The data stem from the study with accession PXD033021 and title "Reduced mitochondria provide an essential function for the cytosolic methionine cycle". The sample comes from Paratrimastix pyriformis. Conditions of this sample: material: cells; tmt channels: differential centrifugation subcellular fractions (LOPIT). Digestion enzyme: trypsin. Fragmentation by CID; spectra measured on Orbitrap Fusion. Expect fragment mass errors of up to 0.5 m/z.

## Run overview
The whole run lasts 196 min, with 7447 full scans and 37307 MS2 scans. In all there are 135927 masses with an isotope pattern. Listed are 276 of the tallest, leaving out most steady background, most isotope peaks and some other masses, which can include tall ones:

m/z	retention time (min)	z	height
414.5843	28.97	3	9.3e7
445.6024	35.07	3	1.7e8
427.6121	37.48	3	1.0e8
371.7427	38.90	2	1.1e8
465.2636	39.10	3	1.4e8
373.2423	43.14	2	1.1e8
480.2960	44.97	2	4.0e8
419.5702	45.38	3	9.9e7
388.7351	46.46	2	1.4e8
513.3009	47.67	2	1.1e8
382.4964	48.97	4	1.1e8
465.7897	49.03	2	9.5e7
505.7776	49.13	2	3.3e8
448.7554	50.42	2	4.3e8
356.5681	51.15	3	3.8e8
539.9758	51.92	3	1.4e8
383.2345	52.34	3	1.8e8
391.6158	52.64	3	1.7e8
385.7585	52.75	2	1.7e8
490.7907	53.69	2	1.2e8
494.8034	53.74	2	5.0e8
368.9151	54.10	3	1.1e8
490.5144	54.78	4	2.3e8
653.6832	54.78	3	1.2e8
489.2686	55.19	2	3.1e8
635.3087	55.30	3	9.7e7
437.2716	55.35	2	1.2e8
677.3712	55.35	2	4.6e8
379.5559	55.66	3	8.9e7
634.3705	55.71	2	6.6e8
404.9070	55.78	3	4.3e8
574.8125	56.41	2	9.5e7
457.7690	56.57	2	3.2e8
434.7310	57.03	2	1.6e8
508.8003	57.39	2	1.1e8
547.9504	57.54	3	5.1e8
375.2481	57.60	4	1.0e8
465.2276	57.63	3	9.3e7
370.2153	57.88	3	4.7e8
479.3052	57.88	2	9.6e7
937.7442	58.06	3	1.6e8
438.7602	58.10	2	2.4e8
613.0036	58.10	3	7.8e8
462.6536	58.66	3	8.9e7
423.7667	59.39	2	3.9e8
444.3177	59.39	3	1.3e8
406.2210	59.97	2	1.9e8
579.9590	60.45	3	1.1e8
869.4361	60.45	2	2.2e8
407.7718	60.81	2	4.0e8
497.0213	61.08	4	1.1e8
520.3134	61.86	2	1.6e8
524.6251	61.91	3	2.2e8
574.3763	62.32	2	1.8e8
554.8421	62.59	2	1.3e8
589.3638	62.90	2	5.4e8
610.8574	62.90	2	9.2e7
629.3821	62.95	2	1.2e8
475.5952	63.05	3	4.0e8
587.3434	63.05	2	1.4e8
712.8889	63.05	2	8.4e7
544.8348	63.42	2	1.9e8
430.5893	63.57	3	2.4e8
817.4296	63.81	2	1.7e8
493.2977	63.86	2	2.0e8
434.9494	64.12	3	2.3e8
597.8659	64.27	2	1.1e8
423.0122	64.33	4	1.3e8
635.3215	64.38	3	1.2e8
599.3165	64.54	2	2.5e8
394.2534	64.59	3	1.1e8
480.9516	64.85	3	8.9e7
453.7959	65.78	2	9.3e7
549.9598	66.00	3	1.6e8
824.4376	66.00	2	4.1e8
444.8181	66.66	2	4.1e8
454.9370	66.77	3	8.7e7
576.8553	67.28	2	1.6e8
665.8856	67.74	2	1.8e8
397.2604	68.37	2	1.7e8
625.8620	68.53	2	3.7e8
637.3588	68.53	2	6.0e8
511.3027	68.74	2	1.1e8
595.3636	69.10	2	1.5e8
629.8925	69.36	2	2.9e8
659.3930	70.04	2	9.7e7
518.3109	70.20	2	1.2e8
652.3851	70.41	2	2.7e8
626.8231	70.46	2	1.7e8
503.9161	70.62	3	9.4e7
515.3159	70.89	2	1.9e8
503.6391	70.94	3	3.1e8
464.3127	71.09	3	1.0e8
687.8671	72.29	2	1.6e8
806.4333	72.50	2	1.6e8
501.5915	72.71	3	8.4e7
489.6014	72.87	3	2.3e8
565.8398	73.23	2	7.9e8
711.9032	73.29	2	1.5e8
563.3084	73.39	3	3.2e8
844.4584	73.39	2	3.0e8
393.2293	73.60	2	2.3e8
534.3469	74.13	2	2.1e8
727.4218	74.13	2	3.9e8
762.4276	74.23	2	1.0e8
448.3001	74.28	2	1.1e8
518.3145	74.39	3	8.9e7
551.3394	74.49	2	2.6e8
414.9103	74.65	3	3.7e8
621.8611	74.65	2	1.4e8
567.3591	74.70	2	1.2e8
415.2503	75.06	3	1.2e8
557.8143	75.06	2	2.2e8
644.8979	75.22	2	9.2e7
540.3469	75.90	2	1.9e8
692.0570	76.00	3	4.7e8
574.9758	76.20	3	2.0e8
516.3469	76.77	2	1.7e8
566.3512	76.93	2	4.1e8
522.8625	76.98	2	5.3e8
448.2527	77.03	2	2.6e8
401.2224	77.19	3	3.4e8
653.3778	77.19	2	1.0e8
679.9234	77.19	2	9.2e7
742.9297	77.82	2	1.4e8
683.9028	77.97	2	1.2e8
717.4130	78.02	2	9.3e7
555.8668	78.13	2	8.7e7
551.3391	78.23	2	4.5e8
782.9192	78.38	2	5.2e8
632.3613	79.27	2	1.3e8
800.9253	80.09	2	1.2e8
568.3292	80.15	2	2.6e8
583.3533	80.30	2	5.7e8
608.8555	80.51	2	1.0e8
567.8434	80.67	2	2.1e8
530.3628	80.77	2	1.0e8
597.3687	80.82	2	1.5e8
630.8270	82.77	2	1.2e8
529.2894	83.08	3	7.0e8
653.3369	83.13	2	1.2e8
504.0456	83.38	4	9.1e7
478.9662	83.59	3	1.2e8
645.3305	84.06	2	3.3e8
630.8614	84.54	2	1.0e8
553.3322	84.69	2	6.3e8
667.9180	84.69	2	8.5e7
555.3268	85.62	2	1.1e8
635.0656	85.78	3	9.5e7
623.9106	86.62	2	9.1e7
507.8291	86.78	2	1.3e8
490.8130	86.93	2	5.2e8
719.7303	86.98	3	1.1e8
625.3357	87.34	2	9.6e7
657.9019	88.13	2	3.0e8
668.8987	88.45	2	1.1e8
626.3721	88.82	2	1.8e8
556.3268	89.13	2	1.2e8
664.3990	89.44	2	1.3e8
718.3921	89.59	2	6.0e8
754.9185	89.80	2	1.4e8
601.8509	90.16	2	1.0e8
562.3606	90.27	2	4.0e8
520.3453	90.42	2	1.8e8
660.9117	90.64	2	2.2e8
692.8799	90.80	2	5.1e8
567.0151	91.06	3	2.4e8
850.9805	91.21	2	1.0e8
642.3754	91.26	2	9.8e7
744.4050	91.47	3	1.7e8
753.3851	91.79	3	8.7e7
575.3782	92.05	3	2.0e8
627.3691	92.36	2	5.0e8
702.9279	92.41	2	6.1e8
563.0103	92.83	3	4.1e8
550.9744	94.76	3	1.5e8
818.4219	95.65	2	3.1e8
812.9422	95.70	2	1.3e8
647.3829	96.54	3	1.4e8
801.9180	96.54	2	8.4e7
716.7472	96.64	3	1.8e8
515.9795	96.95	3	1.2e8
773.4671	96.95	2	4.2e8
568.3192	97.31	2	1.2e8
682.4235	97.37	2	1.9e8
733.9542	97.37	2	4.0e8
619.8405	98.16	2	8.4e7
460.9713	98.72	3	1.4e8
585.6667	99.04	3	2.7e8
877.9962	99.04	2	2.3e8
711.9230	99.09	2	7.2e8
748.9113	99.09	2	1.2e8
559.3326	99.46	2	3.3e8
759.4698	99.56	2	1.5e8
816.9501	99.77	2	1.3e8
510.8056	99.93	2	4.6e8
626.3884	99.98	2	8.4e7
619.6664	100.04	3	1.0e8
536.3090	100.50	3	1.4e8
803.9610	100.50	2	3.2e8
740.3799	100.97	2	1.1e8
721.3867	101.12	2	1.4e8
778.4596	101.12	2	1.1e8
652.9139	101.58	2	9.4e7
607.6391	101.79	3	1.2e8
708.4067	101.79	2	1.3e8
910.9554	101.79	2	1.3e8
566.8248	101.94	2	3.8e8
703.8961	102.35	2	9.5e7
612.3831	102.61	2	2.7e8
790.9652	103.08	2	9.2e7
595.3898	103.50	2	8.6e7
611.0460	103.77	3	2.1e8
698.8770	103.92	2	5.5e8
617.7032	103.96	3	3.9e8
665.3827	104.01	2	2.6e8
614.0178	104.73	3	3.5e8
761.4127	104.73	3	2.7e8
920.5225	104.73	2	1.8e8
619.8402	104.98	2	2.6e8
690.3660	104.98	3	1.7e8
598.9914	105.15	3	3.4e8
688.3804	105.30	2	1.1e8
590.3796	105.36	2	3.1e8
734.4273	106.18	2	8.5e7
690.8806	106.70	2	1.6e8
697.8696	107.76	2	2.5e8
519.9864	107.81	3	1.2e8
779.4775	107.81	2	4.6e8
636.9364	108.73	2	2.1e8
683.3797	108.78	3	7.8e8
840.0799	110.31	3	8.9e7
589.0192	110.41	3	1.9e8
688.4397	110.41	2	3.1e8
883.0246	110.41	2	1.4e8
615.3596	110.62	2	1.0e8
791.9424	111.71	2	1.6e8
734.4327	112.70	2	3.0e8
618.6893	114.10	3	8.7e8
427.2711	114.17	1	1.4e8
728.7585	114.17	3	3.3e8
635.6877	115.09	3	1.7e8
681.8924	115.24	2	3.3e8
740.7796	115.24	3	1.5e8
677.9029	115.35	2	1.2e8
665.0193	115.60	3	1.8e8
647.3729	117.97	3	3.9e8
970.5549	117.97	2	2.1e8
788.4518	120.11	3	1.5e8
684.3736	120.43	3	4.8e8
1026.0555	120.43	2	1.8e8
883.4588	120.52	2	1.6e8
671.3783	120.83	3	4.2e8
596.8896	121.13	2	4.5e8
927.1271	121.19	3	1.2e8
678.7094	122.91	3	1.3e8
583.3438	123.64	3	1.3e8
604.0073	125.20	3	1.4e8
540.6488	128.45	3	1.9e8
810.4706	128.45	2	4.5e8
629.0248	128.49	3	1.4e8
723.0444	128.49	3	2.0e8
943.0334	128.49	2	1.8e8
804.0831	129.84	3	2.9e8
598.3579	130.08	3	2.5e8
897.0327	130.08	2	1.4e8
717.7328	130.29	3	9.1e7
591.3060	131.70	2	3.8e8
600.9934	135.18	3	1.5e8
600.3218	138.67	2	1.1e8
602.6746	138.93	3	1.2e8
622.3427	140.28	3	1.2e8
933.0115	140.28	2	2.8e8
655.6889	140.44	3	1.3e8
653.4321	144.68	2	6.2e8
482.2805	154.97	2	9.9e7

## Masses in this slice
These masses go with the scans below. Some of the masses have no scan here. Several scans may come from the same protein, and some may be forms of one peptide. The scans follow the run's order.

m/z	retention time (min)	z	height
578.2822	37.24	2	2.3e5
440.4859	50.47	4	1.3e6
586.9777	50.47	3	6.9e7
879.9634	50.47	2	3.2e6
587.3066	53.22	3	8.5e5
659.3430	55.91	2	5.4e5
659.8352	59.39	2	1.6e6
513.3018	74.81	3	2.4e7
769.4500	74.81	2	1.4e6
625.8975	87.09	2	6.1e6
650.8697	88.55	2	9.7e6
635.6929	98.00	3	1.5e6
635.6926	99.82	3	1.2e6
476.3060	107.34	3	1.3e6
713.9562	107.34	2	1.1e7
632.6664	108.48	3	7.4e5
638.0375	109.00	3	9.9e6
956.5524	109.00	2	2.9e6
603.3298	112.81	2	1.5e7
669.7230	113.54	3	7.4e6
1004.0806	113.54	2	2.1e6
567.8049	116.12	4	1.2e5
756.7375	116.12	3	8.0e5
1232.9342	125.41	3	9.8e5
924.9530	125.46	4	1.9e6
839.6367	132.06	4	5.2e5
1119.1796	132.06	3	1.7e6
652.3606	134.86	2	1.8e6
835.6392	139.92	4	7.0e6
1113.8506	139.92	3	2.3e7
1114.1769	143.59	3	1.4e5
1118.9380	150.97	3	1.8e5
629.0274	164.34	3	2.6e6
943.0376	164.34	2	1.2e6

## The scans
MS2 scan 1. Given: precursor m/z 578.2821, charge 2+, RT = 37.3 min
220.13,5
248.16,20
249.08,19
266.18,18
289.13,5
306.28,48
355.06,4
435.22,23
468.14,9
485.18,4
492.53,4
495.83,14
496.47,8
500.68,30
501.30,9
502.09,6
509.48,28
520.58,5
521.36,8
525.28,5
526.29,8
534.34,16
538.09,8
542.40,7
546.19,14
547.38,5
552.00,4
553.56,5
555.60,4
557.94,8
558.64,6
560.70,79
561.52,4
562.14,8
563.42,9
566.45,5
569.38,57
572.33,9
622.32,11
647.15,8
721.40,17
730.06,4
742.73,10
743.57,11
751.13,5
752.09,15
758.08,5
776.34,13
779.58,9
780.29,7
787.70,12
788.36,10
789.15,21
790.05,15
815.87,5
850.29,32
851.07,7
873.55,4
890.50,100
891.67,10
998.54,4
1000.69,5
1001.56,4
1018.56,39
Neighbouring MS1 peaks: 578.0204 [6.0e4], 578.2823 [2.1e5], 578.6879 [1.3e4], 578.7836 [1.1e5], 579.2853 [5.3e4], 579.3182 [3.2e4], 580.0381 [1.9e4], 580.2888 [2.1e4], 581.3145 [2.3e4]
Likeliest peptide: HQNELVEMR
Posterior probability: 0.99
Annotated peaks:
y7: 890.50
precursor-H2O(2+): 569.38
y2: 306.28
y8: 1018.56
y3: 435.22
b2-H2O: 248.16
b2: 266.18
b6: 721.40
y4: 534.34
y6: 776.34
b5: 622.32
y7+i: 891.67
y2-NH3: 289.13
y7-NH3: 873.55

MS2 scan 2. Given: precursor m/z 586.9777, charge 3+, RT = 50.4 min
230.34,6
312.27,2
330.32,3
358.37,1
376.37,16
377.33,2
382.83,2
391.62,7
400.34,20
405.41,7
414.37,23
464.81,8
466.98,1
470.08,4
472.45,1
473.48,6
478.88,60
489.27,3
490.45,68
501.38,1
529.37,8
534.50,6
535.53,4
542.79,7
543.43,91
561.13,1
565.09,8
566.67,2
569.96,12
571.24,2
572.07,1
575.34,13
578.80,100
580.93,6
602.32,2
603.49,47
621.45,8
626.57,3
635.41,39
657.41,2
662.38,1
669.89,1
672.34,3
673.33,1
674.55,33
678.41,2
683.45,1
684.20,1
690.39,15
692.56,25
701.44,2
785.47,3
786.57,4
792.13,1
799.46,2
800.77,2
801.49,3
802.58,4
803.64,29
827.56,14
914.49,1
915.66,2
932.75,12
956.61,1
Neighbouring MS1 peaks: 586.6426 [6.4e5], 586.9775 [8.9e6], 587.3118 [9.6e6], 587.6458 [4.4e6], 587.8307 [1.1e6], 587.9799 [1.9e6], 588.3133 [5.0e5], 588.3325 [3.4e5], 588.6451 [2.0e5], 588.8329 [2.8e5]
Likeliest peptide: (+229.16)-QMNSHEEALNK(+229.16)
Posterior probability: 0.99
Annotated peaks:
b8(2+) or y8(2+): 578.80
b7(2+): 543.43
y2: 490.45
b6(2+): 478.88
y3: 603.49
b9(2+): 635.41
y4: 674.55
y5: 803.64
b10(2+): 692.56
b5(2+): 414.37
y1: 376.37
b4: 690.39
b5: 827.56
a3: 575.34
y6: 932.75
b8-H2O(2+) or y8-H2O(2+): 569.96
b5-H2O(2+): 405.41
y2-NH3: 473.48
b7-H2O(2+): 534.50
y5-NH3: 786.57
a1: 330.32
b2: 489.27
y6-NH3: 915.66
y1+i: 377.33
b6: 956.61

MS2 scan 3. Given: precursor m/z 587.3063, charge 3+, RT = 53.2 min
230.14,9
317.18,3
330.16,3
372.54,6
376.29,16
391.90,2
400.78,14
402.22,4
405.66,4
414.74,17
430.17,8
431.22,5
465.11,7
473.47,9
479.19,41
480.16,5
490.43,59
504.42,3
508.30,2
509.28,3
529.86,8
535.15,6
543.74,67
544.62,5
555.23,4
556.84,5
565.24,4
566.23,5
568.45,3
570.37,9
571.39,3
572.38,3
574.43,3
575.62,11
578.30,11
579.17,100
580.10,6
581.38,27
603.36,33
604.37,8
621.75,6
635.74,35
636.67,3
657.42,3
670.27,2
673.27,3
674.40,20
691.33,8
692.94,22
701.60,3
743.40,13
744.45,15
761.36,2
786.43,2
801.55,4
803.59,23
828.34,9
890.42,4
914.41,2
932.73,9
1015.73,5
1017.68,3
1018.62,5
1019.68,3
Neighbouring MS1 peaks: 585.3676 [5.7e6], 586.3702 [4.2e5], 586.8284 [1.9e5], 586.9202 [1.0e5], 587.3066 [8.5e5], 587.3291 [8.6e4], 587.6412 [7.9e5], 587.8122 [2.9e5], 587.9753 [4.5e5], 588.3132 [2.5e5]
Against scan 2, this peptide measures about 0.99 Da heavier. Recurring here: scan 2's b7(2+), b9(2+), y1, y2, y3, y4, y5 and y6.
Likeliest peptide: (+229.16)-QMN(+0.98)SHEEALNK(+229.16)
Posterior probability: 0.65
Close rivals: (+229.16)-Q(+0.98)MNSHEEALNK(+229.16), probability 0.35
Too few site-determining ions to place the modification firmly.
Annotated peaks for the leading candidate:
y8(2+) or b8(2+): 579.17
b7(2+): 543.74
y2: 490.43
b6(2+): 479.19
b9(2+): 635.74
y3: 603.36
precursor-H2O(3+): 581.38
y5: 803.59
b10(2+) or y10-H2O(2+): 692.94
y4: 674.40
b5(2+): 414.74
y1: 376.29
y6: 932.73
b5: 828.34
b4: 691.33
y5(2+): 402.22
y4-NH3: 657.42
a1: 330.16

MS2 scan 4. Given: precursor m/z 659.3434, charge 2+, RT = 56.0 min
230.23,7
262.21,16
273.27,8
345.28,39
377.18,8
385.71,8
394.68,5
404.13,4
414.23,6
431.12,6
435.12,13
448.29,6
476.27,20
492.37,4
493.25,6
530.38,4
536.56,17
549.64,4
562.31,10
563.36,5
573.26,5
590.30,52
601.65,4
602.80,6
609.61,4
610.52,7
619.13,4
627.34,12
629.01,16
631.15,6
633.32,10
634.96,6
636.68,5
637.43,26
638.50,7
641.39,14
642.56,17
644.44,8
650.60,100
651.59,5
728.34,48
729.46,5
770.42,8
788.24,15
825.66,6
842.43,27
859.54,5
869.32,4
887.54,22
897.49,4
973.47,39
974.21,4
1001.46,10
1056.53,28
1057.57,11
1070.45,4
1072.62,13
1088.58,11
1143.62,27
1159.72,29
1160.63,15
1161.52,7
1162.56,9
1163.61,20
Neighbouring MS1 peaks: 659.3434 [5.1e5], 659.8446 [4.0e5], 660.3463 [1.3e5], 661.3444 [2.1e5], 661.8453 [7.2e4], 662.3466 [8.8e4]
Likeliest peptide: (+229.16)-DMNPTVNAAR
Posterior probability: 0.99
Annotated peaks:
precursor-H2O(2+): 650.60
b3: 590.30
y7: 728.34
b1: 345.28
y9: 973.47
b9: 1143.62
y8: 842.43
b6: 887.54
b2: 476.27
b5: 788.24
b8: 1072.62
a3: 562.31
b7: 1001.46
b5-H2O: 770.42
a2: 448.29
y4-NH3: 414.23
y4: 431.12
b3-NH3: 573.26
a6: 859.54
y7+i: 729.46
b6-H2O: 869.32
y5: 530.38

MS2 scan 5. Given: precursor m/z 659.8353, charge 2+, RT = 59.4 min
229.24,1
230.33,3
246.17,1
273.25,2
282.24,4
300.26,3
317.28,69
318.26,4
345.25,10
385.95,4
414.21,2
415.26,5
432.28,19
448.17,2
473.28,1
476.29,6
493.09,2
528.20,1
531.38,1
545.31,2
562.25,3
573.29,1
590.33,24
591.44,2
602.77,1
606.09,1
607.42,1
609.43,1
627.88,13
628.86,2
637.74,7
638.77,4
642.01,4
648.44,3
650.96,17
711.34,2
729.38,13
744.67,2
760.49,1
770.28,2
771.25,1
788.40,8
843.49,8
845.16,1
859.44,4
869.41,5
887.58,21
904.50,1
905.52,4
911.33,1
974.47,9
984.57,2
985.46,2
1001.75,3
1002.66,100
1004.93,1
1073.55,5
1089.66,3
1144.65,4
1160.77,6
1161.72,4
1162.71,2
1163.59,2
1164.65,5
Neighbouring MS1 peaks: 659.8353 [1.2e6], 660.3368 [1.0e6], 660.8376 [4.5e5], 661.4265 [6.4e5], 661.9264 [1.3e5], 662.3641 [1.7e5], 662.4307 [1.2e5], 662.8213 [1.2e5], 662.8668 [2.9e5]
Against scan 4, this peptide measures about 0.98 Da heavier. The peaks in common include scan 4's b1, b2, b3, b5 and b6.
Likeliest peptide: (+229.16)-DMNPTVN(+0.98)AAR
Posterior probability: 0.99
Annotated peaks:
b7: 1002.66
y3 or a1: 317.28
b3: 590.33
b6: 887.58
y4: 432.28
precursor-H2O(2+): 650.96
y7: 729.38
b1: 345.25
y9: 974.47
y8: 843.49
b5: 788.40
b2: 476.29
b8: 1073.55
b6-H2O: 869.41
y4-NH3: 415.26
b9: 1144.65
a3: 562.25
y3-NH3: 300.26
b7-H2O: 984.57
b3+i: 591.44
y2: 246.17

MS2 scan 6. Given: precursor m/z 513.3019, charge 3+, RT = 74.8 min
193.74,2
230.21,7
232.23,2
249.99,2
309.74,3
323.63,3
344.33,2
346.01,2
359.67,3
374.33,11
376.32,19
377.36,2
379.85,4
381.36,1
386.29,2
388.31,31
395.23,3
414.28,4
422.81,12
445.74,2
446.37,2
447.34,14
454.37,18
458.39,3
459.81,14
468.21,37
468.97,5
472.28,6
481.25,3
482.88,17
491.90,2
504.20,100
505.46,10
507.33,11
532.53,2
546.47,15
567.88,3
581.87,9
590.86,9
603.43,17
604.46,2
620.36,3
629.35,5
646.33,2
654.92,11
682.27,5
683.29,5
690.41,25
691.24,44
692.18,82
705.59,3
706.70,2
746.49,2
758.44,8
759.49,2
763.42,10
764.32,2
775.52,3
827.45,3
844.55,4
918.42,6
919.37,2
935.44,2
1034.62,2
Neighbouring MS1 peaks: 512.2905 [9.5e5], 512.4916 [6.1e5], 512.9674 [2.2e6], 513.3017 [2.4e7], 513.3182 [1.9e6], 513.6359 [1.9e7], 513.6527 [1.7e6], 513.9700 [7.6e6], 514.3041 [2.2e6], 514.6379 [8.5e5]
Likeliest peptide: (+229.16)-RIFEC(+57.02)VGAK(+229.16)
Posterior probability: 0.99
Annotated peaks:
y3: 504.20
b5(2+): 468.21
b4(2+): 388.31
y1: 376.32
y4: 603.43
b7(2+): 546.47
y2: 447.34
precursor-H2O(3+): 507.33
y5: 763.42
b8(2+): 581.87
b4-NH3: 758.44
b3-NH3: 629.35
b4: 775.52
y8-H2O(2+): 567.88
b1(2+): 193.74
b1: 386.29
y5+i: 764.32
b3: 646.33
b5: 935.44
y1+i: 377.36
y4+i: 604.46
b6: 1034.62
b4-NH3+i: 759.49

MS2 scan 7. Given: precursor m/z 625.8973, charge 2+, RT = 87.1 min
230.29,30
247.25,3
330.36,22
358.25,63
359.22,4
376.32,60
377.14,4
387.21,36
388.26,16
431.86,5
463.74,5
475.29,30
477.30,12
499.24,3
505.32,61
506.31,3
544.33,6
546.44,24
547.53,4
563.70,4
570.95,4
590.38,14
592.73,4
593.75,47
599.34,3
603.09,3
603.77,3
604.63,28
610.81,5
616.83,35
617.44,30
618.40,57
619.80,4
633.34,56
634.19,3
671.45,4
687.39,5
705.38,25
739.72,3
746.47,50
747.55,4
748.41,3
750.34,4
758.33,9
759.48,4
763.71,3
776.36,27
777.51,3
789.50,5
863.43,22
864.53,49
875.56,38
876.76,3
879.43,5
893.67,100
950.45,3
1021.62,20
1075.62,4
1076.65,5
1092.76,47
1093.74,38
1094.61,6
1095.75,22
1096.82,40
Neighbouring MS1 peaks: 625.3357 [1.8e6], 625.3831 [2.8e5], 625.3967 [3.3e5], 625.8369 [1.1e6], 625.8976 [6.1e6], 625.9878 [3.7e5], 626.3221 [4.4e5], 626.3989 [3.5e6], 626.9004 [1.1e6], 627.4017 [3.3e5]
Likeliest peptide: (+229.16)-QFISAVK(+229.16)
Posterior probability: 0.99
Annotated peaks:
y6: 893.67
b1: 358.25
b2: 505.32
y1: 376.32
b3: 618.40
y4: 633.34
y5: 746.47
b6: 875.56
precursor-H2O(2+): 616.83
y2: 475.29
b5: 776.36
b4: 705.38
y3: 546.44
a1: 330.36
a3: 590.38
a2: 477.30
b5-H2O: 758.33
b4-H2O: 687.39
y1+i: 377.14
y3+i: 547.53
y5+i: 747.55
y4+i: 634.19
b2+i: 506.31
b5+i: 777.51

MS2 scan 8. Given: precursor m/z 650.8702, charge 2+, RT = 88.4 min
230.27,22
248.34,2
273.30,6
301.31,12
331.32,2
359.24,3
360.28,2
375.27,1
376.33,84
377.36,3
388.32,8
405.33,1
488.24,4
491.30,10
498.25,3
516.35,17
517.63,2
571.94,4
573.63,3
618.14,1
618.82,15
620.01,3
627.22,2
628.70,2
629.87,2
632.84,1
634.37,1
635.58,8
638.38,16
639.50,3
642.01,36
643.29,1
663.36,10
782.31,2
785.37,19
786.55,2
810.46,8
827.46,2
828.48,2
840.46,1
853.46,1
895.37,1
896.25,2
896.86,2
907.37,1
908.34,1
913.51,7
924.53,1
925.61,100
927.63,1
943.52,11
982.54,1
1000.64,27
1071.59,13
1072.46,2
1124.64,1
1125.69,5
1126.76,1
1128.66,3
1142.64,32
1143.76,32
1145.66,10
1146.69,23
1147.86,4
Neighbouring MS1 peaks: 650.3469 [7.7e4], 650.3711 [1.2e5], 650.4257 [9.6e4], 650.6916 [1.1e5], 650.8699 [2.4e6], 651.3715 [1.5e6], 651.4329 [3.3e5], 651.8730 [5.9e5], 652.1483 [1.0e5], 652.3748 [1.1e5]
Likeliest peptide: (+229.16)-ASQFFDK(+229.16)
Posterior probability: 0.99
Annotated peaks:
b6: 925.61
y1: 376.33
precursor-H2O(2+): 642.01
y6: 1000.64
y4: 785.37
b3: 516.35
y3: 638.38
b1: 301.31
b4: 663.36
y2: 491.30
b2: 388.32
b5: 810.46
y5: 913.51
a1: 273.30
a3: 488.24
y1+i: 377.36
y3+i: 639.50
b3-H2O: 498.25
y1-NH3: 359.24
y4+i: 786.55

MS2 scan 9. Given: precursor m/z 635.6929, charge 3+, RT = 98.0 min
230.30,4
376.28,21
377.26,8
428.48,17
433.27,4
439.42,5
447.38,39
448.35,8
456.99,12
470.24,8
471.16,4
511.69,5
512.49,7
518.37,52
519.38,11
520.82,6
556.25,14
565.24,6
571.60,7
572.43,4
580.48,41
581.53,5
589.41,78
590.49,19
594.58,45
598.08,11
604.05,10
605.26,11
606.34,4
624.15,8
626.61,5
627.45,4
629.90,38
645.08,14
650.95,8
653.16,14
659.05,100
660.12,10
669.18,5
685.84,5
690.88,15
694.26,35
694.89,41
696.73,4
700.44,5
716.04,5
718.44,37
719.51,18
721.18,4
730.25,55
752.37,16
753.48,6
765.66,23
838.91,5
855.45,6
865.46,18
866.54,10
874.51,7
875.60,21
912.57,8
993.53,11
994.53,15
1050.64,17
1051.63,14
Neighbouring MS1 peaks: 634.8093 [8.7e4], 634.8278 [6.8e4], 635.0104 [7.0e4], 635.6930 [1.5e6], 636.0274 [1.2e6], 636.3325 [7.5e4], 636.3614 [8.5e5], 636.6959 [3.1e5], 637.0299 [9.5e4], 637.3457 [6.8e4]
Likeliest peptide: (+229.16)-FVEFIQGHQ(+0.98)AAAK(+229.16)
Posterior probability: 0.99
Annotated peaks:
b9(2+): 659.05
y4: 589.41
b11(2+): 730.25
y3: 518.37
b8(2+): 594.58
y2: 447.38
precursor-H2O(3+): 629.90
y5: 718.44
b10(2+): 694.26
b12(2+): 765.66
y1: 376.28
y4+i: 590.49
b5: 865.46
y5+i: 719.51
b7: 1050.64
y6(2+): 428.48
b4: 752.37
b7+i: 1051.63
y7(2+): 456.99
b6: 993.53
b3: 605.26
y3+i: 519.38
b5+i: 866.54
y10(2+): 650.95
y7: 912.57
b4+i: 753.48
y6: 855.45
y8(2+): 520.82
y5-H2O: 700.44
b3+i: 606.34

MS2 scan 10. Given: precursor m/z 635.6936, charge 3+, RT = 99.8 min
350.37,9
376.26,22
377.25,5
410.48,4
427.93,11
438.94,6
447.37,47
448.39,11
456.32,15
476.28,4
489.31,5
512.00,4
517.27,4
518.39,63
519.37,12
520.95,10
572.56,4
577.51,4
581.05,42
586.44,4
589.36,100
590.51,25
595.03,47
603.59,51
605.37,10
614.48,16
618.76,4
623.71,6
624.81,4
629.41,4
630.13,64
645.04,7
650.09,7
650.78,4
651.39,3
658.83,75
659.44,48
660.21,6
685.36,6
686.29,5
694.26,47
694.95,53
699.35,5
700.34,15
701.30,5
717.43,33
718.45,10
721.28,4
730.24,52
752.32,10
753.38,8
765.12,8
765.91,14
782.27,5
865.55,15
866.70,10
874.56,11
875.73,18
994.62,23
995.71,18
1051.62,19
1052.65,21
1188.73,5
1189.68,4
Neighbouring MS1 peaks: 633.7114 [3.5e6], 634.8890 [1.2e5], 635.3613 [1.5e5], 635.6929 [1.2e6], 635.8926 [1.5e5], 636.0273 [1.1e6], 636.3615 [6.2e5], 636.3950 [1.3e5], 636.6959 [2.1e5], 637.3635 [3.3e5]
Same precursor as scan 9, but 2 min later. A modification may sit on another residue here, which would move the fragments between the two sites. The peaks in common include that scan's b9(2+), b10(2+), b11(2+), y1, y2, y3, y4 and y8(2+).
Likeliest peptide: (+229.16)-FVEFIQ(+0.98)GHQAAAK(+229.16)
Posterior probability: 0.99
Annotated peaks:
y4: 589.36
b9(2+): 658.83
y3: 518.39
b11(2+): 730.24
b8(2+): 595.03
y2: 447.37
b10(2+): 694.26
y5: 717.43
y4+i: 590.51
b6: 994.62
y1: 376.26
b7: 1051.62
b6+i: 995.71
y7(2+): 456.32
b5: 865.55
y3+i: 519.37
y6(2+): 427.93
y5+i: 718.45
b5+i: 866.70
b4: 752.32
b3: 605.37
y8(2+): 520.95
y12(2+): 765.12
b10-H2O(2+): 685.36
b8: 1188.73
b8+i: 1189.68
b2: 476.28

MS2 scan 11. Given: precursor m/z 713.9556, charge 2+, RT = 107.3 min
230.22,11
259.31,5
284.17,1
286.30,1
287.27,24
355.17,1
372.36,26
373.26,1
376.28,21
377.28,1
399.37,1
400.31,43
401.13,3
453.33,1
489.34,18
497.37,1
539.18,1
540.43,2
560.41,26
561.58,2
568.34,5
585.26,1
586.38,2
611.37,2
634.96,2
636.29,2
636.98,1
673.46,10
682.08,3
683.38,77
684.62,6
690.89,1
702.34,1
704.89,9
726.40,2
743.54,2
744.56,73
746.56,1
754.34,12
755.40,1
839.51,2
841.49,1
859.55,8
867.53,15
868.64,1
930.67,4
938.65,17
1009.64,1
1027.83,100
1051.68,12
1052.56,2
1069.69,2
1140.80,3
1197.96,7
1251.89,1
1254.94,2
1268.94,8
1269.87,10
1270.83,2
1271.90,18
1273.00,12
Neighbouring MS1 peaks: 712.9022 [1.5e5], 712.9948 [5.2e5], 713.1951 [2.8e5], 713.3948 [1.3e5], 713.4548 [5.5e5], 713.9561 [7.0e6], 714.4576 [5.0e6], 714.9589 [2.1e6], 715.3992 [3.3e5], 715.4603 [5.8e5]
Likeliest peptide: (+229.16)-GLPADAIALK(+229.16)
Posterior probability: 0.99
Annotated peaks:
y8: 1027.83
b5: 683.38
y5: 744.56
b2: 400.31
a2: 372.36
y3: 560.41
b1: 287.27
y1: 376.28
y2: 489.34
b8: 938.65
b7: 867.53
b6: 754.34
b9: 1051.68
y4: 673.46
precursor-H2O(2+): 704.89
y6: 859.55
b4: 568.34
a1: 259.31
y7: 930.67
y9: 1140.80
b2+i: 401.13
a7: 839.51
y3+i: 561.58
b9+i: 1052.56
y1+i: 377.28
b7+i: 868.64
b6+i: 755.40

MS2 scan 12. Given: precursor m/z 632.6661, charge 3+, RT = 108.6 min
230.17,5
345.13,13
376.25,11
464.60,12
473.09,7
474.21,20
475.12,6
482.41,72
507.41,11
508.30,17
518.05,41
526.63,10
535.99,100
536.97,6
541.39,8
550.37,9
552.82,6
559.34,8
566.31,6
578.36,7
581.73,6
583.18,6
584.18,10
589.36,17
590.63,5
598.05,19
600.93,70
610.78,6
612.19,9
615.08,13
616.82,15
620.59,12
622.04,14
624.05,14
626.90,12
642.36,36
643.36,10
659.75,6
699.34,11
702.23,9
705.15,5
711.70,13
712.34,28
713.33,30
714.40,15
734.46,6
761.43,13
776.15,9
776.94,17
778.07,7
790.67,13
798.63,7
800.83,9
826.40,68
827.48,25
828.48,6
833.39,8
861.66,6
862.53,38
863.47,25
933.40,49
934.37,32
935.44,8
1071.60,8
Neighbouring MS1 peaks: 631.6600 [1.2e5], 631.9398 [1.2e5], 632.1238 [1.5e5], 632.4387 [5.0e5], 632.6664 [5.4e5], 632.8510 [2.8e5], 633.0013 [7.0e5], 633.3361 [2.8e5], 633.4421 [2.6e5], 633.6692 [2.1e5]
Likeliest peptide: (+229.16)-ISPDAIHAC(+57.02)LDEIGR
Posterior probability: 0.99
Annotated peaks:
y9(2+): 535.99
b7(2+): 482.41
b6: 826.40
y8: 933.40
b8(2+): 518.05
y7: 862.53
b4: 642.36
y8+i: 934.37
b5: 713.33
b11(2+): 712.34
y7+i: 863.47
b6+i: 827.48
y4: 474.21
b9(2+): 598.05
b5+i: 714.40
y3: 345.13
precursor-H2O(3+): 626.90
b4+i: 643.36
y6: 702.23
b13(2+): 833.39
b14(2+): 861.66
y4+i: 475.12

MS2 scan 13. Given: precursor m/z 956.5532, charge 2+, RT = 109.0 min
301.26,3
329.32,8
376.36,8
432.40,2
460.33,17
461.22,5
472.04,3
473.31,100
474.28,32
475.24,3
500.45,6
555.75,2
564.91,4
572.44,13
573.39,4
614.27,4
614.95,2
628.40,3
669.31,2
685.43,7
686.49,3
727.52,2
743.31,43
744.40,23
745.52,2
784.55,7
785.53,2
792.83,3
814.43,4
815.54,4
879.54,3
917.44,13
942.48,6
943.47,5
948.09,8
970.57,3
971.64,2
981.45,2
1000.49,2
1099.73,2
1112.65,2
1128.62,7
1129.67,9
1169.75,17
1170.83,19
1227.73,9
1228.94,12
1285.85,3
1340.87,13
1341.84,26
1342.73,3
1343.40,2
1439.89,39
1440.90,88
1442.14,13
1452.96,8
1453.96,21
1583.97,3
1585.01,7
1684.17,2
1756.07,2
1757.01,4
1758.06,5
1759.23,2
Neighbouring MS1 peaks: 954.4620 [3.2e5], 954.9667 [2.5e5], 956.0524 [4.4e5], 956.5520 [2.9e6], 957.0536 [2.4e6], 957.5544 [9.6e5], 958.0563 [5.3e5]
Likeliest peptide: (+229.16)-VMPADAQGEVLVPK(+229.16)
Posterior probability: 0.99
Annotated peaks:
y2: 473.31
b5: 743.31
b12: 1439.89
y2+i: 474.28
b5+i: 744.40
y9: 1169.75
b2: 460.33
y3: 572.44
b11: 1340.87
b10: 1227.73
y1: 376.36
b1: 329.32
y12: 1452.96
y5: 784.55
b9: 1128.62
y4: 685.43
b7: 942.48
b2+i: 461.22
b6: 814.43
y3+i: 573.39
a1: 301.26
b4: 628.40
y13: 1583.97
y7: 970.57
y4+i: 686.49
y5+i: 785.53
b8-H2O: 981.45
a2: 432.40

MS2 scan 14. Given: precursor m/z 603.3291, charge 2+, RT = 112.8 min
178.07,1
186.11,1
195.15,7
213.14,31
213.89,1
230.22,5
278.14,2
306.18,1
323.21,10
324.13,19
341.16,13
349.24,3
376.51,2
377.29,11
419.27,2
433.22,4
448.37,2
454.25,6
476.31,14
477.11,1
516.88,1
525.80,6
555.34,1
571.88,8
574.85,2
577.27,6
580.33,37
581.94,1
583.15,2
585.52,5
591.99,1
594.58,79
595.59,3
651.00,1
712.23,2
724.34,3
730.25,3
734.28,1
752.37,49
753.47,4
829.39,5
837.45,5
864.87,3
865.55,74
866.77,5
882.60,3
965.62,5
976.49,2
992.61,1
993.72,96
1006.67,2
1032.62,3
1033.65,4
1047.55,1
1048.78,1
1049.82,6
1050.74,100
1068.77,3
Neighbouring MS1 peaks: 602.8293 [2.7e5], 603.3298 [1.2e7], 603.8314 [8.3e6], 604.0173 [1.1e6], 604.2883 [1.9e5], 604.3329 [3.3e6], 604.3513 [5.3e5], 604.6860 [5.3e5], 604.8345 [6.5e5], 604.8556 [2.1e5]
Against scan 9, this peptide measures about 699.41 Da lighter. Recurring here: scan 9's b4, b5, b6 and b7. Shifted by that mass: that scan's y7 to 213.14 (y2 here).
Likeliest peptide: (+229.16)-FVEFIQGH
Posterior probability: 0.99
Annotated peaks:
b7: 1050.74
b6: 993.72
precursor-H2O(2+): 594.58
b5: 865.55
b4: 752.37
y2: 213.14
y3-NH3: 324.13
b2: 476.31
y3: 341.16
b1: 377.29
y3-H2O: 323.21
y2-H2O: 195.15
y4: 454.25
a5: 837.45
a6: 965.62
y7: 829.39
b4+i: 753.47
b7-NH3: 1033.65
a1: 349.24
b7-H2O: 1032.62
y6: 730.25
b6-NH3: 976.49
a2: 448.37

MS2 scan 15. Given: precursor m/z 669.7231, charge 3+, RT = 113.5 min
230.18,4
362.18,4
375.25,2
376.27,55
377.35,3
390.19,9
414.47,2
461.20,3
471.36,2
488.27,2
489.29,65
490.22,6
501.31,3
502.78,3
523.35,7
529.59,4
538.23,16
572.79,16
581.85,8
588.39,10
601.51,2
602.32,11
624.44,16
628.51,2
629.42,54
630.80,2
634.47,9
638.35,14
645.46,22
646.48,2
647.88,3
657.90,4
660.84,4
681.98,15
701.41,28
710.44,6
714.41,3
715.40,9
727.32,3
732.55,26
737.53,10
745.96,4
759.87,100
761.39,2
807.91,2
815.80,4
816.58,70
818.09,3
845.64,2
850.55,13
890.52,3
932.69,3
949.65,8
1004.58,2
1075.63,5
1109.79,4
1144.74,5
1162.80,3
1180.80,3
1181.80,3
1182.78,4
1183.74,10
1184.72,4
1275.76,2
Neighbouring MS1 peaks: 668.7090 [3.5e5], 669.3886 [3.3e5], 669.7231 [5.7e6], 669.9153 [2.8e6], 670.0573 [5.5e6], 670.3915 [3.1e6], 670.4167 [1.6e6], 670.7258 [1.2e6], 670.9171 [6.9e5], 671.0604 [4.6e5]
Likeliest peptide: (+229.16)-IASPEYNASISGVLK(+229.16)
Posterior probability: 0.99
Annotated peaks:
b13(2+): 759.87
b14(2+): 816.58
y2: 489.29
y1: 376.27
b10-H2O(2+): 629.42
b12-H2O(2+): 701.41
y5: 732.55
y4: 645.46
b9-H2O(2+): 572.79
b8(2+): 538.23
b11(2+): 681.98
b10(2+): 638.35
y3: 588.39
y5-NH3: 715.40
b9(2+): 581.85
y2+i: 490.22
b8: 1075.63
y7: 932.69
b6: 890.52
y1+i: 377.35
b3: 501.31
b5: 727.32
y5-H2O: 714.41
y6: 845.64
y4-NH3: 628.51
b7: 1004.58
y4+i: 646.48
b10: 1275.76
y2-H2O: 471.36

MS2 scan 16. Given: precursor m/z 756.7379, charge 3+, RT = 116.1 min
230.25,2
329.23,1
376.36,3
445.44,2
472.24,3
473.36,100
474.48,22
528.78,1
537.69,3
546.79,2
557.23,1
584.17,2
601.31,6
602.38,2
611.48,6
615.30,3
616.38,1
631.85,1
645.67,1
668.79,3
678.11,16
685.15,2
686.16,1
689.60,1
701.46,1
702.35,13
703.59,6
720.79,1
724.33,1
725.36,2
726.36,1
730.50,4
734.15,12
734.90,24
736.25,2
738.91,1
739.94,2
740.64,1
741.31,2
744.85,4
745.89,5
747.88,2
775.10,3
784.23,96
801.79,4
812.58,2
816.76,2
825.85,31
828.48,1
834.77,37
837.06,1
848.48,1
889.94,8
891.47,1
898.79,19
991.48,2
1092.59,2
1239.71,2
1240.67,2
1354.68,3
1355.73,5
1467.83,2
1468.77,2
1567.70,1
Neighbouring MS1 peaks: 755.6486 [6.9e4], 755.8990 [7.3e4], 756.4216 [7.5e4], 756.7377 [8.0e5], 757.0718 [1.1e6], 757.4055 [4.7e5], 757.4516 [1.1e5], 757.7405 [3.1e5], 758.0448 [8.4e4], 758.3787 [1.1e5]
Likeliest peptide: (+229.16)-SQGLDC(+57.02)TTFDLVTQPK(+229.16)
Posterior probability: 0.99
Annotated peaks:
y2: 473.36
b12(2+): 784.23
b13(2+): 834.77
b13-H2O(2+): 825.85
y2+i: 474.48
b14(2+): 898.79
b10(2+): 678.11
y4: 702.35
b11(2+): 734.15
b9-H2O(2+): 611.48
y3: 601.31
b5: 730.50
b12-H2O(2+): 775.10
b10: 1354.68
b10-H2O(2+): 668.79
y1: 376.36
b4: 615.30
b9: 1239.71
y3+i: 602.38
b7: 991.48
b9+i: 1240.67
b8: 1092.59
b4+i: 616.38

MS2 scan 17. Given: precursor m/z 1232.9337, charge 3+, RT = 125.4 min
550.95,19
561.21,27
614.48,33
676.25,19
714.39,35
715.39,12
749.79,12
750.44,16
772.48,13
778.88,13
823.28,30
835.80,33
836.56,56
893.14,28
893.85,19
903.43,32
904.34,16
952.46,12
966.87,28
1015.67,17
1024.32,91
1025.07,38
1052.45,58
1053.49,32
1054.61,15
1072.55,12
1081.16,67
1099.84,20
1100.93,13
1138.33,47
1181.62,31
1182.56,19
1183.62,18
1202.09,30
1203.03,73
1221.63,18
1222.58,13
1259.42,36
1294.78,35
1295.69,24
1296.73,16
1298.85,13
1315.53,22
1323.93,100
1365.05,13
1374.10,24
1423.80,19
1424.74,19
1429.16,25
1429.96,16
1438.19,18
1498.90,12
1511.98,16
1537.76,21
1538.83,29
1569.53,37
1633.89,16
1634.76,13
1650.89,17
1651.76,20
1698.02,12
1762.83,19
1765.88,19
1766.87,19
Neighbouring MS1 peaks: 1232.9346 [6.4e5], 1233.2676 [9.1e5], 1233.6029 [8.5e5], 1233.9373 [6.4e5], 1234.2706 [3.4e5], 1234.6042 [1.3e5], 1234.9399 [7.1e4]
Likeliest peptide: (+229.16)-K(+229.16)ANMPVQAEAGDNFDLNELETQFDEQER
Posterior probability: 0.99
Annotated peaks:
b15(2+): 1024.32
y8: 1052.45
b9(2+): 714.39
y10: 1294.78
b12(2+): 835.80
b7(2+): 614.48
y8+i: 1053.49
b4: 903.43
y9: 1181.62
b18(2+): 1202.09
y6: 823.28
b11-NH3: 1538.83
b13(2+): 893.14
b14(2+): 966.87
y4: 561.21
y10+i: 1295.69
b21(2+): 1374.10
y12 or b11-H2O: 1537.76
y13+i: 1651.76
b6 or y18(2+): 1099.84
y11+i: 1424.74
y14: 1765.88
y9+i: 1182.56
y5: 676.25
y11: 1423.80
b22(2+): 1438.19
y13: 1650.89
b4+i: 904.34
b3: 772.48
b8: 1298.85
b10: 1498.90

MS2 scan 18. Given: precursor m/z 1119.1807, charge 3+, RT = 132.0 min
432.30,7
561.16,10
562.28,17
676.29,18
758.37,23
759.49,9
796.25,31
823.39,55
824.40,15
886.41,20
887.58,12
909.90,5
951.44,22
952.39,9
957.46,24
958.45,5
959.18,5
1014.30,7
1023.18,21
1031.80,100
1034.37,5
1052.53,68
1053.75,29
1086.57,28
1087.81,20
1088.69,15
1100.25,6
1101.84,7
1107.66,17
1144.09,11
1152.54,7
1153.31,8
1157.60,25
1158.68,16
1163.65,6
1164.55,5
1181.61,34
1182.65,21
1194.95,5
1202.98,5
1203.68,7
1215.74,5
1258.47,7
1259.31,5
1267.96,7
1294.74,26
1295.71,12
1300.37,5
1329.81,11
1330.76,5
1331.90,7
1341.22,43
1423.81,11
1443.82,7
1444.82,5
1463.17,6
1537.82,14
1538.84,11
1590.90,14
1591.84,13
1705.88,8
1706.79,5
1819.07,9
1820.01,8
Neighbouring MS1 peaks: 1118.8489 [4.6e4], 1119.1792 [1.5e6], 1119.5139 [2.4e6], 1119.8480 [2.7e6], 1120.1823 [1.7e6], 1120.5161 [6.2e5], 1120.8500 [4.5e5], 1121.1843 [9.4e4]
Against scan 17, this peptide measures about 341.26 Da lighter. Recurring here: scan 17's y4, y5, y6, y8, y9, y10 and y11. Shifted by that mass, divided by the ion's charge: that scan's b4 to 562.28 (b3 here), b8 to 957.46 (b7 here), b10 to 1157.60 (b9 here), b14(2+) to 796.25 (b13(2+) here), b18(2+) to 1031.80 (b17(2+) here).
Likeliest peptide: (+229.16)-ANM(+15.99)PVQAEAGDNFDLNELETQFDEQER
Posterior probability: 0.99
Annotated peaks:
b17(2+): 1031.80
y8: 1052.53
y6: 823.39
y9: 1181.61
b13(2+): 796.25
b8: 1086.57
y10: 1294.74
b9: 1157.60
b7: 957.46
b5: 758.37
y7: 951.44
y9+i: 1182.65
b6: 886.41
y5: 676.29
b3: 562.28
b9+i: 1158.68
y6+i: 824.40
b13: 1590.90
y12: 1537.82
b13+i: 1591.84
b6+i: 887.58
y10+i: 1295.71
y11: 1423.81
b11: 1329.81
y12+i: 1538.84
y4: 561.16
b5+i: 759.49
y7+i: 952.39
b15: 1819.07
b15+i: 1820.01
b14: 1705.88
b19(2+): 1152.54
y16(2+): 1014.30
y3: 432.30
b22-H2O(2+): 1331.90
b12: 1443.82
y9-H2O: 1163.65
y18(2+): 1100.25
b11+i: 1330.76
y8-H2O: 1034.37
b14+i: 1706.79
b15(2+): 909.90
b7+i: 958.45
b20(2+): 1202.98
b12+i: 1444.82

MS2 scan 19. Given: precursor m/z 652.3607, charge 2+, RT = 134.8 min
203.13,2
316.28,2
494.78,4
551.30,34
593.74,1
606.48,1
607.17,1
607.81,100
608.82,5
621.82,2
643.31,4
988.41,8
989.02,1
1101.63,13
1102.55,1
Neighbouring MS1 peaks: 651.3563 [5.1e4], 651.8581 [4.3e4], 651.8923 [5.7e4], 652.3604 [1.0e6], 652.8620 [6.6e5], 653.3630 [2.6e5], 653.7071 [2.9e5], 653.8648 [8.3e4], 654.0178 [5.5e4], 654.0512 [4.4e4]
Likeliest peptide: (+229.16)-LAEC(+57.02)DGILIA
Posterior probability: 0.60
Annotated peaks:
b8: 1101.63
b7: 988.41
precursor-H2O(2+): 643.31
y3: 316.28
y2: 203.13
b8+i: 1102.55

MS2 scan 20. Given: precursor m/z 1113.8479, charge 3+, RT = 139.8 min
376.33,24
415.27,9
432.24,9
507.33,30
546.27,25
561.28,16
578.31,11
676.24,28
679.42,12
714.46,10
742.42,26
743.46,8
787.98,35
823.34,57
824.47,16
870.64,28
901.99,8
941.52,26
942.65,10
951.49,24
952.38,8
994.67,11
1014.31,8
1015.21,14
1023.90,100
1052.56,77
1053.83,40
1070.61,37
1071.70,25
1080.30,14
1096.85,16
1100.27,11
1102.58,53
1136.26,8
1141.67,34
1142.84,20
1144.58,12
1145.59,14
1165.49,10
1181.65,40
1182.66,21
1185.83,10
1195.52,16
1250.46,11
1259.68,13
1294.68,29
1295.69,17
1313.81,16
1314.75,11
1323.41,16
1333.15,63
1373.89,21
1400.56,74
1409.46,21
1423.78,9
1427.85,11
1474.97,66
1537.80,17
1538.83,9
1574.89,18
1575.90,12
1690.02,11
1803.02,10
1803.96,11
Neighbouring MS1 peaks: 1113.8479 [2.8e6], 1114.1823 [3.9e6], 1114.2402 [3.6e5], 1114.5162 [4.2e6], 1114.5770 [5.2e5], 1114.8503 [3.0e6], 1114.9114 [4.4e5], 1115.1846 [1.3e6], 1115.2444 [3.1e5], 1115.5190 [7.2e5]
Relative to scan 18, this peptide measures about 16.00 Da lighter. Shared peaks include scan 18's y7, y8, y9, y10, y11, y12, y16(2+) and y18(2+). Shifted by that mass: that scan's b3 to 546.27, b5 to 742.42, b6 to 870.64, b7 to 941.52, b8 to 1070.61.
Likeliest peptide: (+229.16)-ANMPVQAEAGDNFDLNELETQFDEQER
Posterior probability: 0.99
Annotated peaks:
b17(2+): 1023.90
y8: 1052.56
y6: 823.34
y9: 1181.65
b8: 1070.61
b13(2+): 787.98
b9: 1141.67
y10: 1294.68
b6: 870.64
y5: 676.24
b5: 742.42
b7: 941.52
b3: 546.27
y7: 951.49
y9+i: 1182.66
b9+i: 1142.84
b13: 1574.89
y12: 1537.80
b11: 1313.81
y4: 561.28
b20(2+): 1195.52
y6+i: 824.47
b18(2+): 1080.30
b19(2+): 1144.58
b13+i: 1575.90
y18(2+): 1100.27
b15+i: 1803.96
b12: 1427.85
b11+i: 1314.75
b14: 1690.02
a5 or b12(2+): 714.46
b15: 1803.02
b7+i: 942.65
y3: 432.24
b2: 415.27
y11: 1423.78
y12+i: 1538.83
y16(2+): 1014.31
y7+i: 952.38
b5+i: 743.46
b15(2+): 901.99

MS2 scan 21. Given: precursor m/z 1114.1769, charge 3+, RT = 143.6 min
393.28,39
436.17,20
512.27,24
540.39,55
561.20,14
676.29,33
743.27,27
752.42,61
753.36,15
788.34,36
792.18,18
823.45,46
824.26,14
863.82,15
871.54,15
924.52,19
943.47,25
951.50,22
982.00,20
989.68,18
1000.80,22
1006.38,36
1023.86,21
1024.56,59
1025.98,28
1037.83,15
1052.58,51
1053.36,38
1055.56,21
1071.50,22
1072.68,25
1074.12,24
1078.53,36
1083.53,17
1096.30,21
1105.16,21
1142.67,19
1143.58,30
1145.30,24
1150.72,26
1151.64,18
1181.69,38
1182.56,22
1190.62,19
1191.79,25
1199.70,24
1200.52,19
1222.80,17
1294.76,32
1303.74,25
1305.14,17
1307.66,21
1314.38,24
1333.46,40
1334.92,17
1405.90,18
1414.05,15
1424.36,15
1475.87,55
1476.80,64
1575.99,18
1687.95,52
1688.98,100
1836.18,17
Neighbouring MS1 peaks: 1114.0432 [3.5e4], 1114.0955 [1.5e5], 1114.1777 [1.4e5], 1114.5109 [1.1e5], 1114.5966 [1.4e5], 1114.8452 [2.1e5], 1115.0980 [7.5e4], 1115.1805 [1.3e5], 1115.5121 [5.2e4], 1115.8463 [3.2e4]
Compared with scan 20, this peptide measures about 0.99 Da heavier. Shared peaks include that scan's b17(2+), y4, y5, y6, y7, y8, y9 and y10.
Likeliest peptide: (+229.16)-AN(+0.98)MPVQAEAGDNFDLNELETQFDEQER
Posterior probability: 0.80
Close rivals: (+229.16)-ANMPVQ(+0.98)AEAGDNFDLNELETQFDEQER, probability 0.10
Too few site-determining ions to place the modification firmly.
Annotated peaks for the leading candidate:
y8: 1052.58
y6: 823.45
b22(2+): 1333.46
y9: 1181.69
b13(2+): 788.34
y5: 676.29
y10: 1294.76
b19(2+): 1145.30
b10: 1199.70
y7: 951.50
b8 or y17(2+): 1071.50
y9+i: 1182.56
b17(2+): 1023.86
b7-H2O: 924.52
b9: 1142.67
b10+i: 1200.52
b13: 1575.99
b6: 871.54
y4: 561.20
y6+i: 824.26

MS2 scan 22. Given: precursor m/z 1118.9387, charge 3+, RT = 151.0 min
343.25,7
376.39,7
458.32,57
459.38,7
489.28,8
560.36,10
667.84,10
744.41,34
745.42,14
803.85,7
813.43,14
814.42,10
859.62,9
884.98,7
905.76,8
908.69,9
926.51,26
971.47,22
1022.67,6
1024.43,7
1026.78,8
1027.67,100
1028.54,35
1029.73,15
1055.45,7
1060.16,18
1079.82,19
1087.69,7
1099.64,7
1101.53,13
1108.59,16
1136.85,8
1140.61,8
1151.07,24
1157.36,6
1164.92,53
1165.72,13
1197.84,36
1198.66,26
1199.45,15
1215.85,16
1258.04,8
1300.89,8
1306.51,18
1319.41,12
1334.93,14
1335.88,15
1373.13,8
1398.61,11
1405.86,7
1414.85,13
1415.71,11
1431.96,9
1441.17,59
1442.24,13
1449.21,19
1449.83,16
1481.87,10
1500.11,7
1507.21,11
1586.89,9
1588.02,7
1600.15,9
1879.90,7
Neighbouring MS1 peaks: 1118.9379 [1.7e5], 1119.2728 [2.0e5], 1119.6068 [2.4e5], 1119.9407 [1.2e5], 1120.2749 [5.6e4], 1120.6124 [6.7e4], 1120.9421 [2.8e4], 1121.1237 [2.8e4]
Relative to scan 11, the neutral mass is about 1927.90 Da heavier. Shared peaks include scan 11's y1, y2, y3, y5, y6, y8 and y9.
Likeliest peptide: (+229.16)-LN(+0.98)QLNLPLYDGDYEAAHGLPADAIALK(+229.16)
Posterior probability: 0.70
Close rivals: (+229.16)-LNQLN(+0.98)LPLYDGDYEAAHGLPADAIALK(+229.16), probability 0.20; (+229.16)-LNQ(+0.98)LNLPLYDGDYEAAHGLPADAIALK(+229.16), probability 0.10
Too few site-determining ions to place the modification firmly.
Annotated peaks for the leading candidate:
y8: 1027.67
b2: 458.32
b19(2+): 1164.92
y10: 1197.84
y5: 744.41
b6: 926.51
y10+i: 1198.66
y17(2+): 971.47
b17(2+): 1079.82
y25(2+): 1449.21
b22(2+): 1306.51
y5+i: 745.42
b5: 813.43
y11: 1334.93
b10: 1414.85
b24(2+): 1398.61
b10+i: 1415.71
y26(2+): 1507.21
y11(2+): 667.84
y3: 560.36
y6: 859.62
b12: 1586.89
b6-H2O: 908.69
b8: 1136.85
y9: 1140.61
y2: 489.28
y12: 1405.86
b2+i: 459.38
b1: 343.25
b12+i: 1588.02
y1: 376.39
y14(2+): 803.85
y15(2+): 884.98

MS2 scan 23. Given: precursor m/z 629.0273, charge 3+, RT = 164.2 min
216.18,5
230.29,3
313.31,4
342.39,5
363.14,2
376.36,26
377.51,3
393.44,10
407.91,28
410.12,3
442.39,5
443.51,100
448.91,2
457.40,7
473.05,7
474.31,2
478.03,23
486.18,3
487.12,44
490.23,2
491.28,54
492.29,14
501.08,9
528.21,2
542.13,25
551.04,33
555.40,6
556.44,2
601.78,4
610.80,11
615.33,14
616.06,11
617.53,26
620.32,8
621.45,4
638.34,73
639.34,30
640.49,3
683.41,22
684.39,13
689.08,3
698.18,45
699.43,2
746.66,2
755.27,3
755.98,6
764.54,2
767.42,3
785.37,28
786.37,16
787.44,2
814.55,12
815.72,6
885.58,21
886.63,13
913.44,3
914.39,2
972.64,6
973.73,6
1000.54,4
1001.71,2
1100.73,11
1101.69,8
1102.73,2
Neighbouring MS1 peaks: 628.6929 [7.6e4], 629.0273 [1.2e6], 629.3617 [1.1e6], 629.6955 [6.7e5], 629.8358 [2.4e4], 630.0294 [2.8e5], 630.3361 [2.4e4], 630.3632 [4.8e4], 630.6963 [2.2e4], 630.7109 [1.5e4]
Relative to scan 8, the neutral mass is about 584.33 Da heavier. Recurring here: scan 8's y1, y2, y3, y4, y5 and y6. Shifted by that mass: that scan's b1 to 885.58 (b6 here), b2 to 972.64 (b7 here), b3 to 1100.73 (b8 here).
Likeliest peptide: (+229.16)-LVLQMASQFFDK(+229.16)
Posterior probability: 0.99
Annotated peaks:
b6(2+): 443.51
y3: 638.34
y2: 491.28
b10(2+): 698.18
b7(2+): 487.12
b8(2+): 551.04
y3+i: 639.34
y4: 785.37
b5(2+): 407.91
y1: 376.36
b8-H2O(2+): 542.13
b7-H2O(2+): 478.03
b4: 683.41
b6: 885.58
y4+i: 786.37
y2+i: 492.29
b9-H2O(2+): 615.33
b6+i: 886.63
b4+i: 684.39
b5: 814.55
b8: 1100.73
y4(2+): 393.44
y6(2+): 501.08
b8+i: 1101.69
y3-H2O: 620.32
y5(2+): 457.40
b7: 972.64
b5+i: 815.72
b3: 555.40
b2: 442.39
y6: 1000.54
y8(2+): 601.78
y5: 913.44
y1+i: 377.51
y4-H2O: 767.42
b10-H2O(2+): 689.08
b3+i: 556.44
y2-NH3: 474.31
y5+i: 914.39
y6+i: 1001.71

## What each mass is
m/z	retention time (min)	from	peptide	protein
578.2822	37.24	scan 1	HQNELVEMR	V-type proton ATPase subunit a (A0ABQ8U8U1)
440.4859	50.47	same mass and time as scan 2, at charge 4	(+229.16)-QMNSHEEALNK(+229.16)	V-type proton ATPase subunit a (A0ABQ8U8U1)
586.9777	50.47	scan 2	(+229.16)-QMNSHEEALNK(+229.16)	V-type proton ATPase subunit a (A0ABQ8U8U1)
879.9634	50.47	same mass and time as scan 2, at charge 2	(+229.16)-QMNSHEEALNK(+229.16)	V-type proton ATPase subunit a (A0ABQ8U8U1)
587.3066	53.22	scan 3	(+229.16)-QMN(+0.98)SHEEALNK(+229.16) (site uncertain)	V-type proton ATPase subunit a (A0ABQ8U8U1)
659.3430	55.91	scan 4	(+229.16)-DMNPTVNAAR	V-type proton ATPase subunit a (A0ABQ8U8U1)
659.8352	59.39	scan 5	(+229.16)-DMNPTVN(+0.98)AAR	V-type proton ATPase subunit a (A0ABQ8U8U1)
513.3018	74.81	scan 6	(+229.16)-RIFEC(+57.02)VGAK(+229.16)	NADPH-dependent oxidoreductase (A0ABQ8UXJ1)
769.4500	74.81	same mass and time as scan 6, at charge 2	(+229.16)-RIFEC(+57.02)VGAK(+229.16)	NADPH-dependent oxidoreductase (A0ABQ8UXJ1)
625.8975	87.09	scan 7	(+229.16)-QFISAVK(+229.16)	V-type proton ATPase subunit a (A0ABQ8U8U1)
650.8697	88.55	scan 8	(+229.16)-ASQFFDK(+229.16)	V-type proton ATPase subunit a (A0ABQ8U8U1)
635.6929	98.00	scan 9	(+229.16)-FVEFIQGHQ(+0.98)AAAK(+229.16)	NADPH-dependent oxidoreductase (A0ABQ8UXJ1)
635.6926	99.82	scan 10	(+229.16)-FVEFIQ(+0.98)GHQAAAK(+229.16)	NADPH-dependent oxidoreductase (A0ABQ8UXJ1)
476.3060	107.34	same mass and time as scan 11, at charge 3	(+229.16)-GLPADAIALK(+229.16)	NADPH-dependent oxidoreductase (A0ABQ8UXJ1)
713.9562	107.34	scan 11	(+229.16)-GLPADAIALK(+229.16)	NADPH-dependent oxidoreductase (A0ABQ8UXJ1)
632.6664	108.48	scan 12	(+229.16)-ISPDAIHAC(+57.02)LDEIGR	V-type proton ATPase subunit a (A0ABQ8U8U1)
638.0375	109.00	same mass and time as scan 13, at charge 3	(+229.16)-VMPADAQGEVLVPK(+229.16)	NADPH-dependent oxidoreductase (A0ABQ8UXJ1)
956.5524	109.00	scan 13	(+229.16)-VMPADAQGEVLVPK(+229.16)	NADPH-dependent oxidoreductase (A0ABQ8UXJ1)
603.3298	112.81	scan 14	(+229.16)-FVEFIQGH	NADPH-dependent oxidoreductase (A0ABQ8UXJ1)
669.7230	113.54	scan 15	(+229.16)-IASPEYNASISGVLK(+229.16)	NADPH-dependent oxidoreductase (A0ABQ8UXJ1)
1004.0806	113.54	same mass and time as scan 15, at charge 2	(+229.16)-IASPEYNASISGVLK(+229.16)	NADPH-dependent oxidoreductase (A0ABQ8UXJ1)
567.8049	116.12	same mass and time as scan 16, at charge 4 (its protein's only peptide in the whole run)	(+229.16)-SQGLDC(+57.02)TTFDLVTQPK(+229.16)	Flavo-diiron protein FprA1 (A0ABQ8UG79) (rests on one peptide)
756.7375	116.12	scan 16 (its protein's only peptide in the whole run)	(+229.16)-SQGLDC(+57.02)TTFDLVTQPK(+229.16)	Flavo-diiron protein FprA1 (A0ABQ8UG79) (rests on one peptide)
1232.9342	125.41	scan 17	(+229.16)-K(+229.16)ANMPVQAEAGDNFDLNELETQFDEQER	V-type proton ATPase subunit a (A0ABQ8U8U1)
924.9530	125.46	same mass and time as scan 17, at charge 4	(+229.16)-K(+229.16)ANMPVQAEAGDNFDLNELETQFDEQER	V-type proton ATPase subunit a (A0ABQ8U8U1)
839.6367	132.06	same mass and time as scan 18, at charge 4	(+229.16)-ANM(+15.99)PVQAEAGDNFDLNELETQFDEQER	V-type proton ATPase subunit a (A0ABQ8U8U1)
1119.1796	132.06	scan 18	(+229.16)-ANM(+15.99)PVQAEAGDNFDLNELETQFDEQER	V-type proton ATPase subunit a (A0ABQ8U8U1)
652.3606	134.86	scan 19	(+229.16)-LAEC(+57.02)DGILIA (uncertain)	NADPH-dependent oxidoreductase (A0ABQ8UXJ1), if the peptide is right
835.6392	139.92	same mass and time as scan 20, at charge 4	(+229.16)-ANMPVQAEAGDNFDLNELETQFDEQER	V-type proton ATPase subunit a (A0ABQ8U8U1)
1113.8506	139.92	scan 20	(+229.16)-ANMPVQAEAGDNFDLNELETQFDEQER	V-type proton ATPase subunit a (A0ABQ8U8U1)
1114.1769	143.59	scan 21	(+229.16)-AN(+0.98)MPVQAEAGDNFDLNELETQFDEQER (site uncertain)	V-type proton ATPase subunit a (A0ABQ8U8U1)
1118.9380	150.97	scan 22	(+229.16)-LN(+0.98)QLNLPLYDGDYEAAHGLPADAIALK(+229.16) (site uncertain)	NADPH-dependent oxidoreductase (A0ABQ8UXJ1)
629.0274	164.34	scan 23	(+229.16)-LVLQMASQFFDK(+229.16)	V-type proton ATPase subunit a (A0ABQ8U8U1)
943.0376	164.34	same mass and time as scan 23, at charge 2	(+229.16)-LVLQMASQFFDK(+229.16)	V-type proton ATPase subunit a (A0ABQ8U8U1)

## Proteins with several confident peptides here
- Scans 1, 2, 3, 4, 5, 7, 8, 12, 17, 18, 20, 21 and 23: 9 peptides of V-type proton ATPase subunit a (PAPYR_10425, A0ABQ8U8U1). These scans cover residues 25-39, 47-56, 58-64, 82-109 and 113-144 of its 804 residues.
- Scans 6, 9, 10, 11, 13, 14, 15 and 22: 7 peptides of NADPH-dependent oxidoreductase (PAPYR_896, A0ABQ8UXJ1). These scans cover residues 40-66, 77-91, 139-161 and 188-200 of its 201 residues. Scan 19 may belong here too.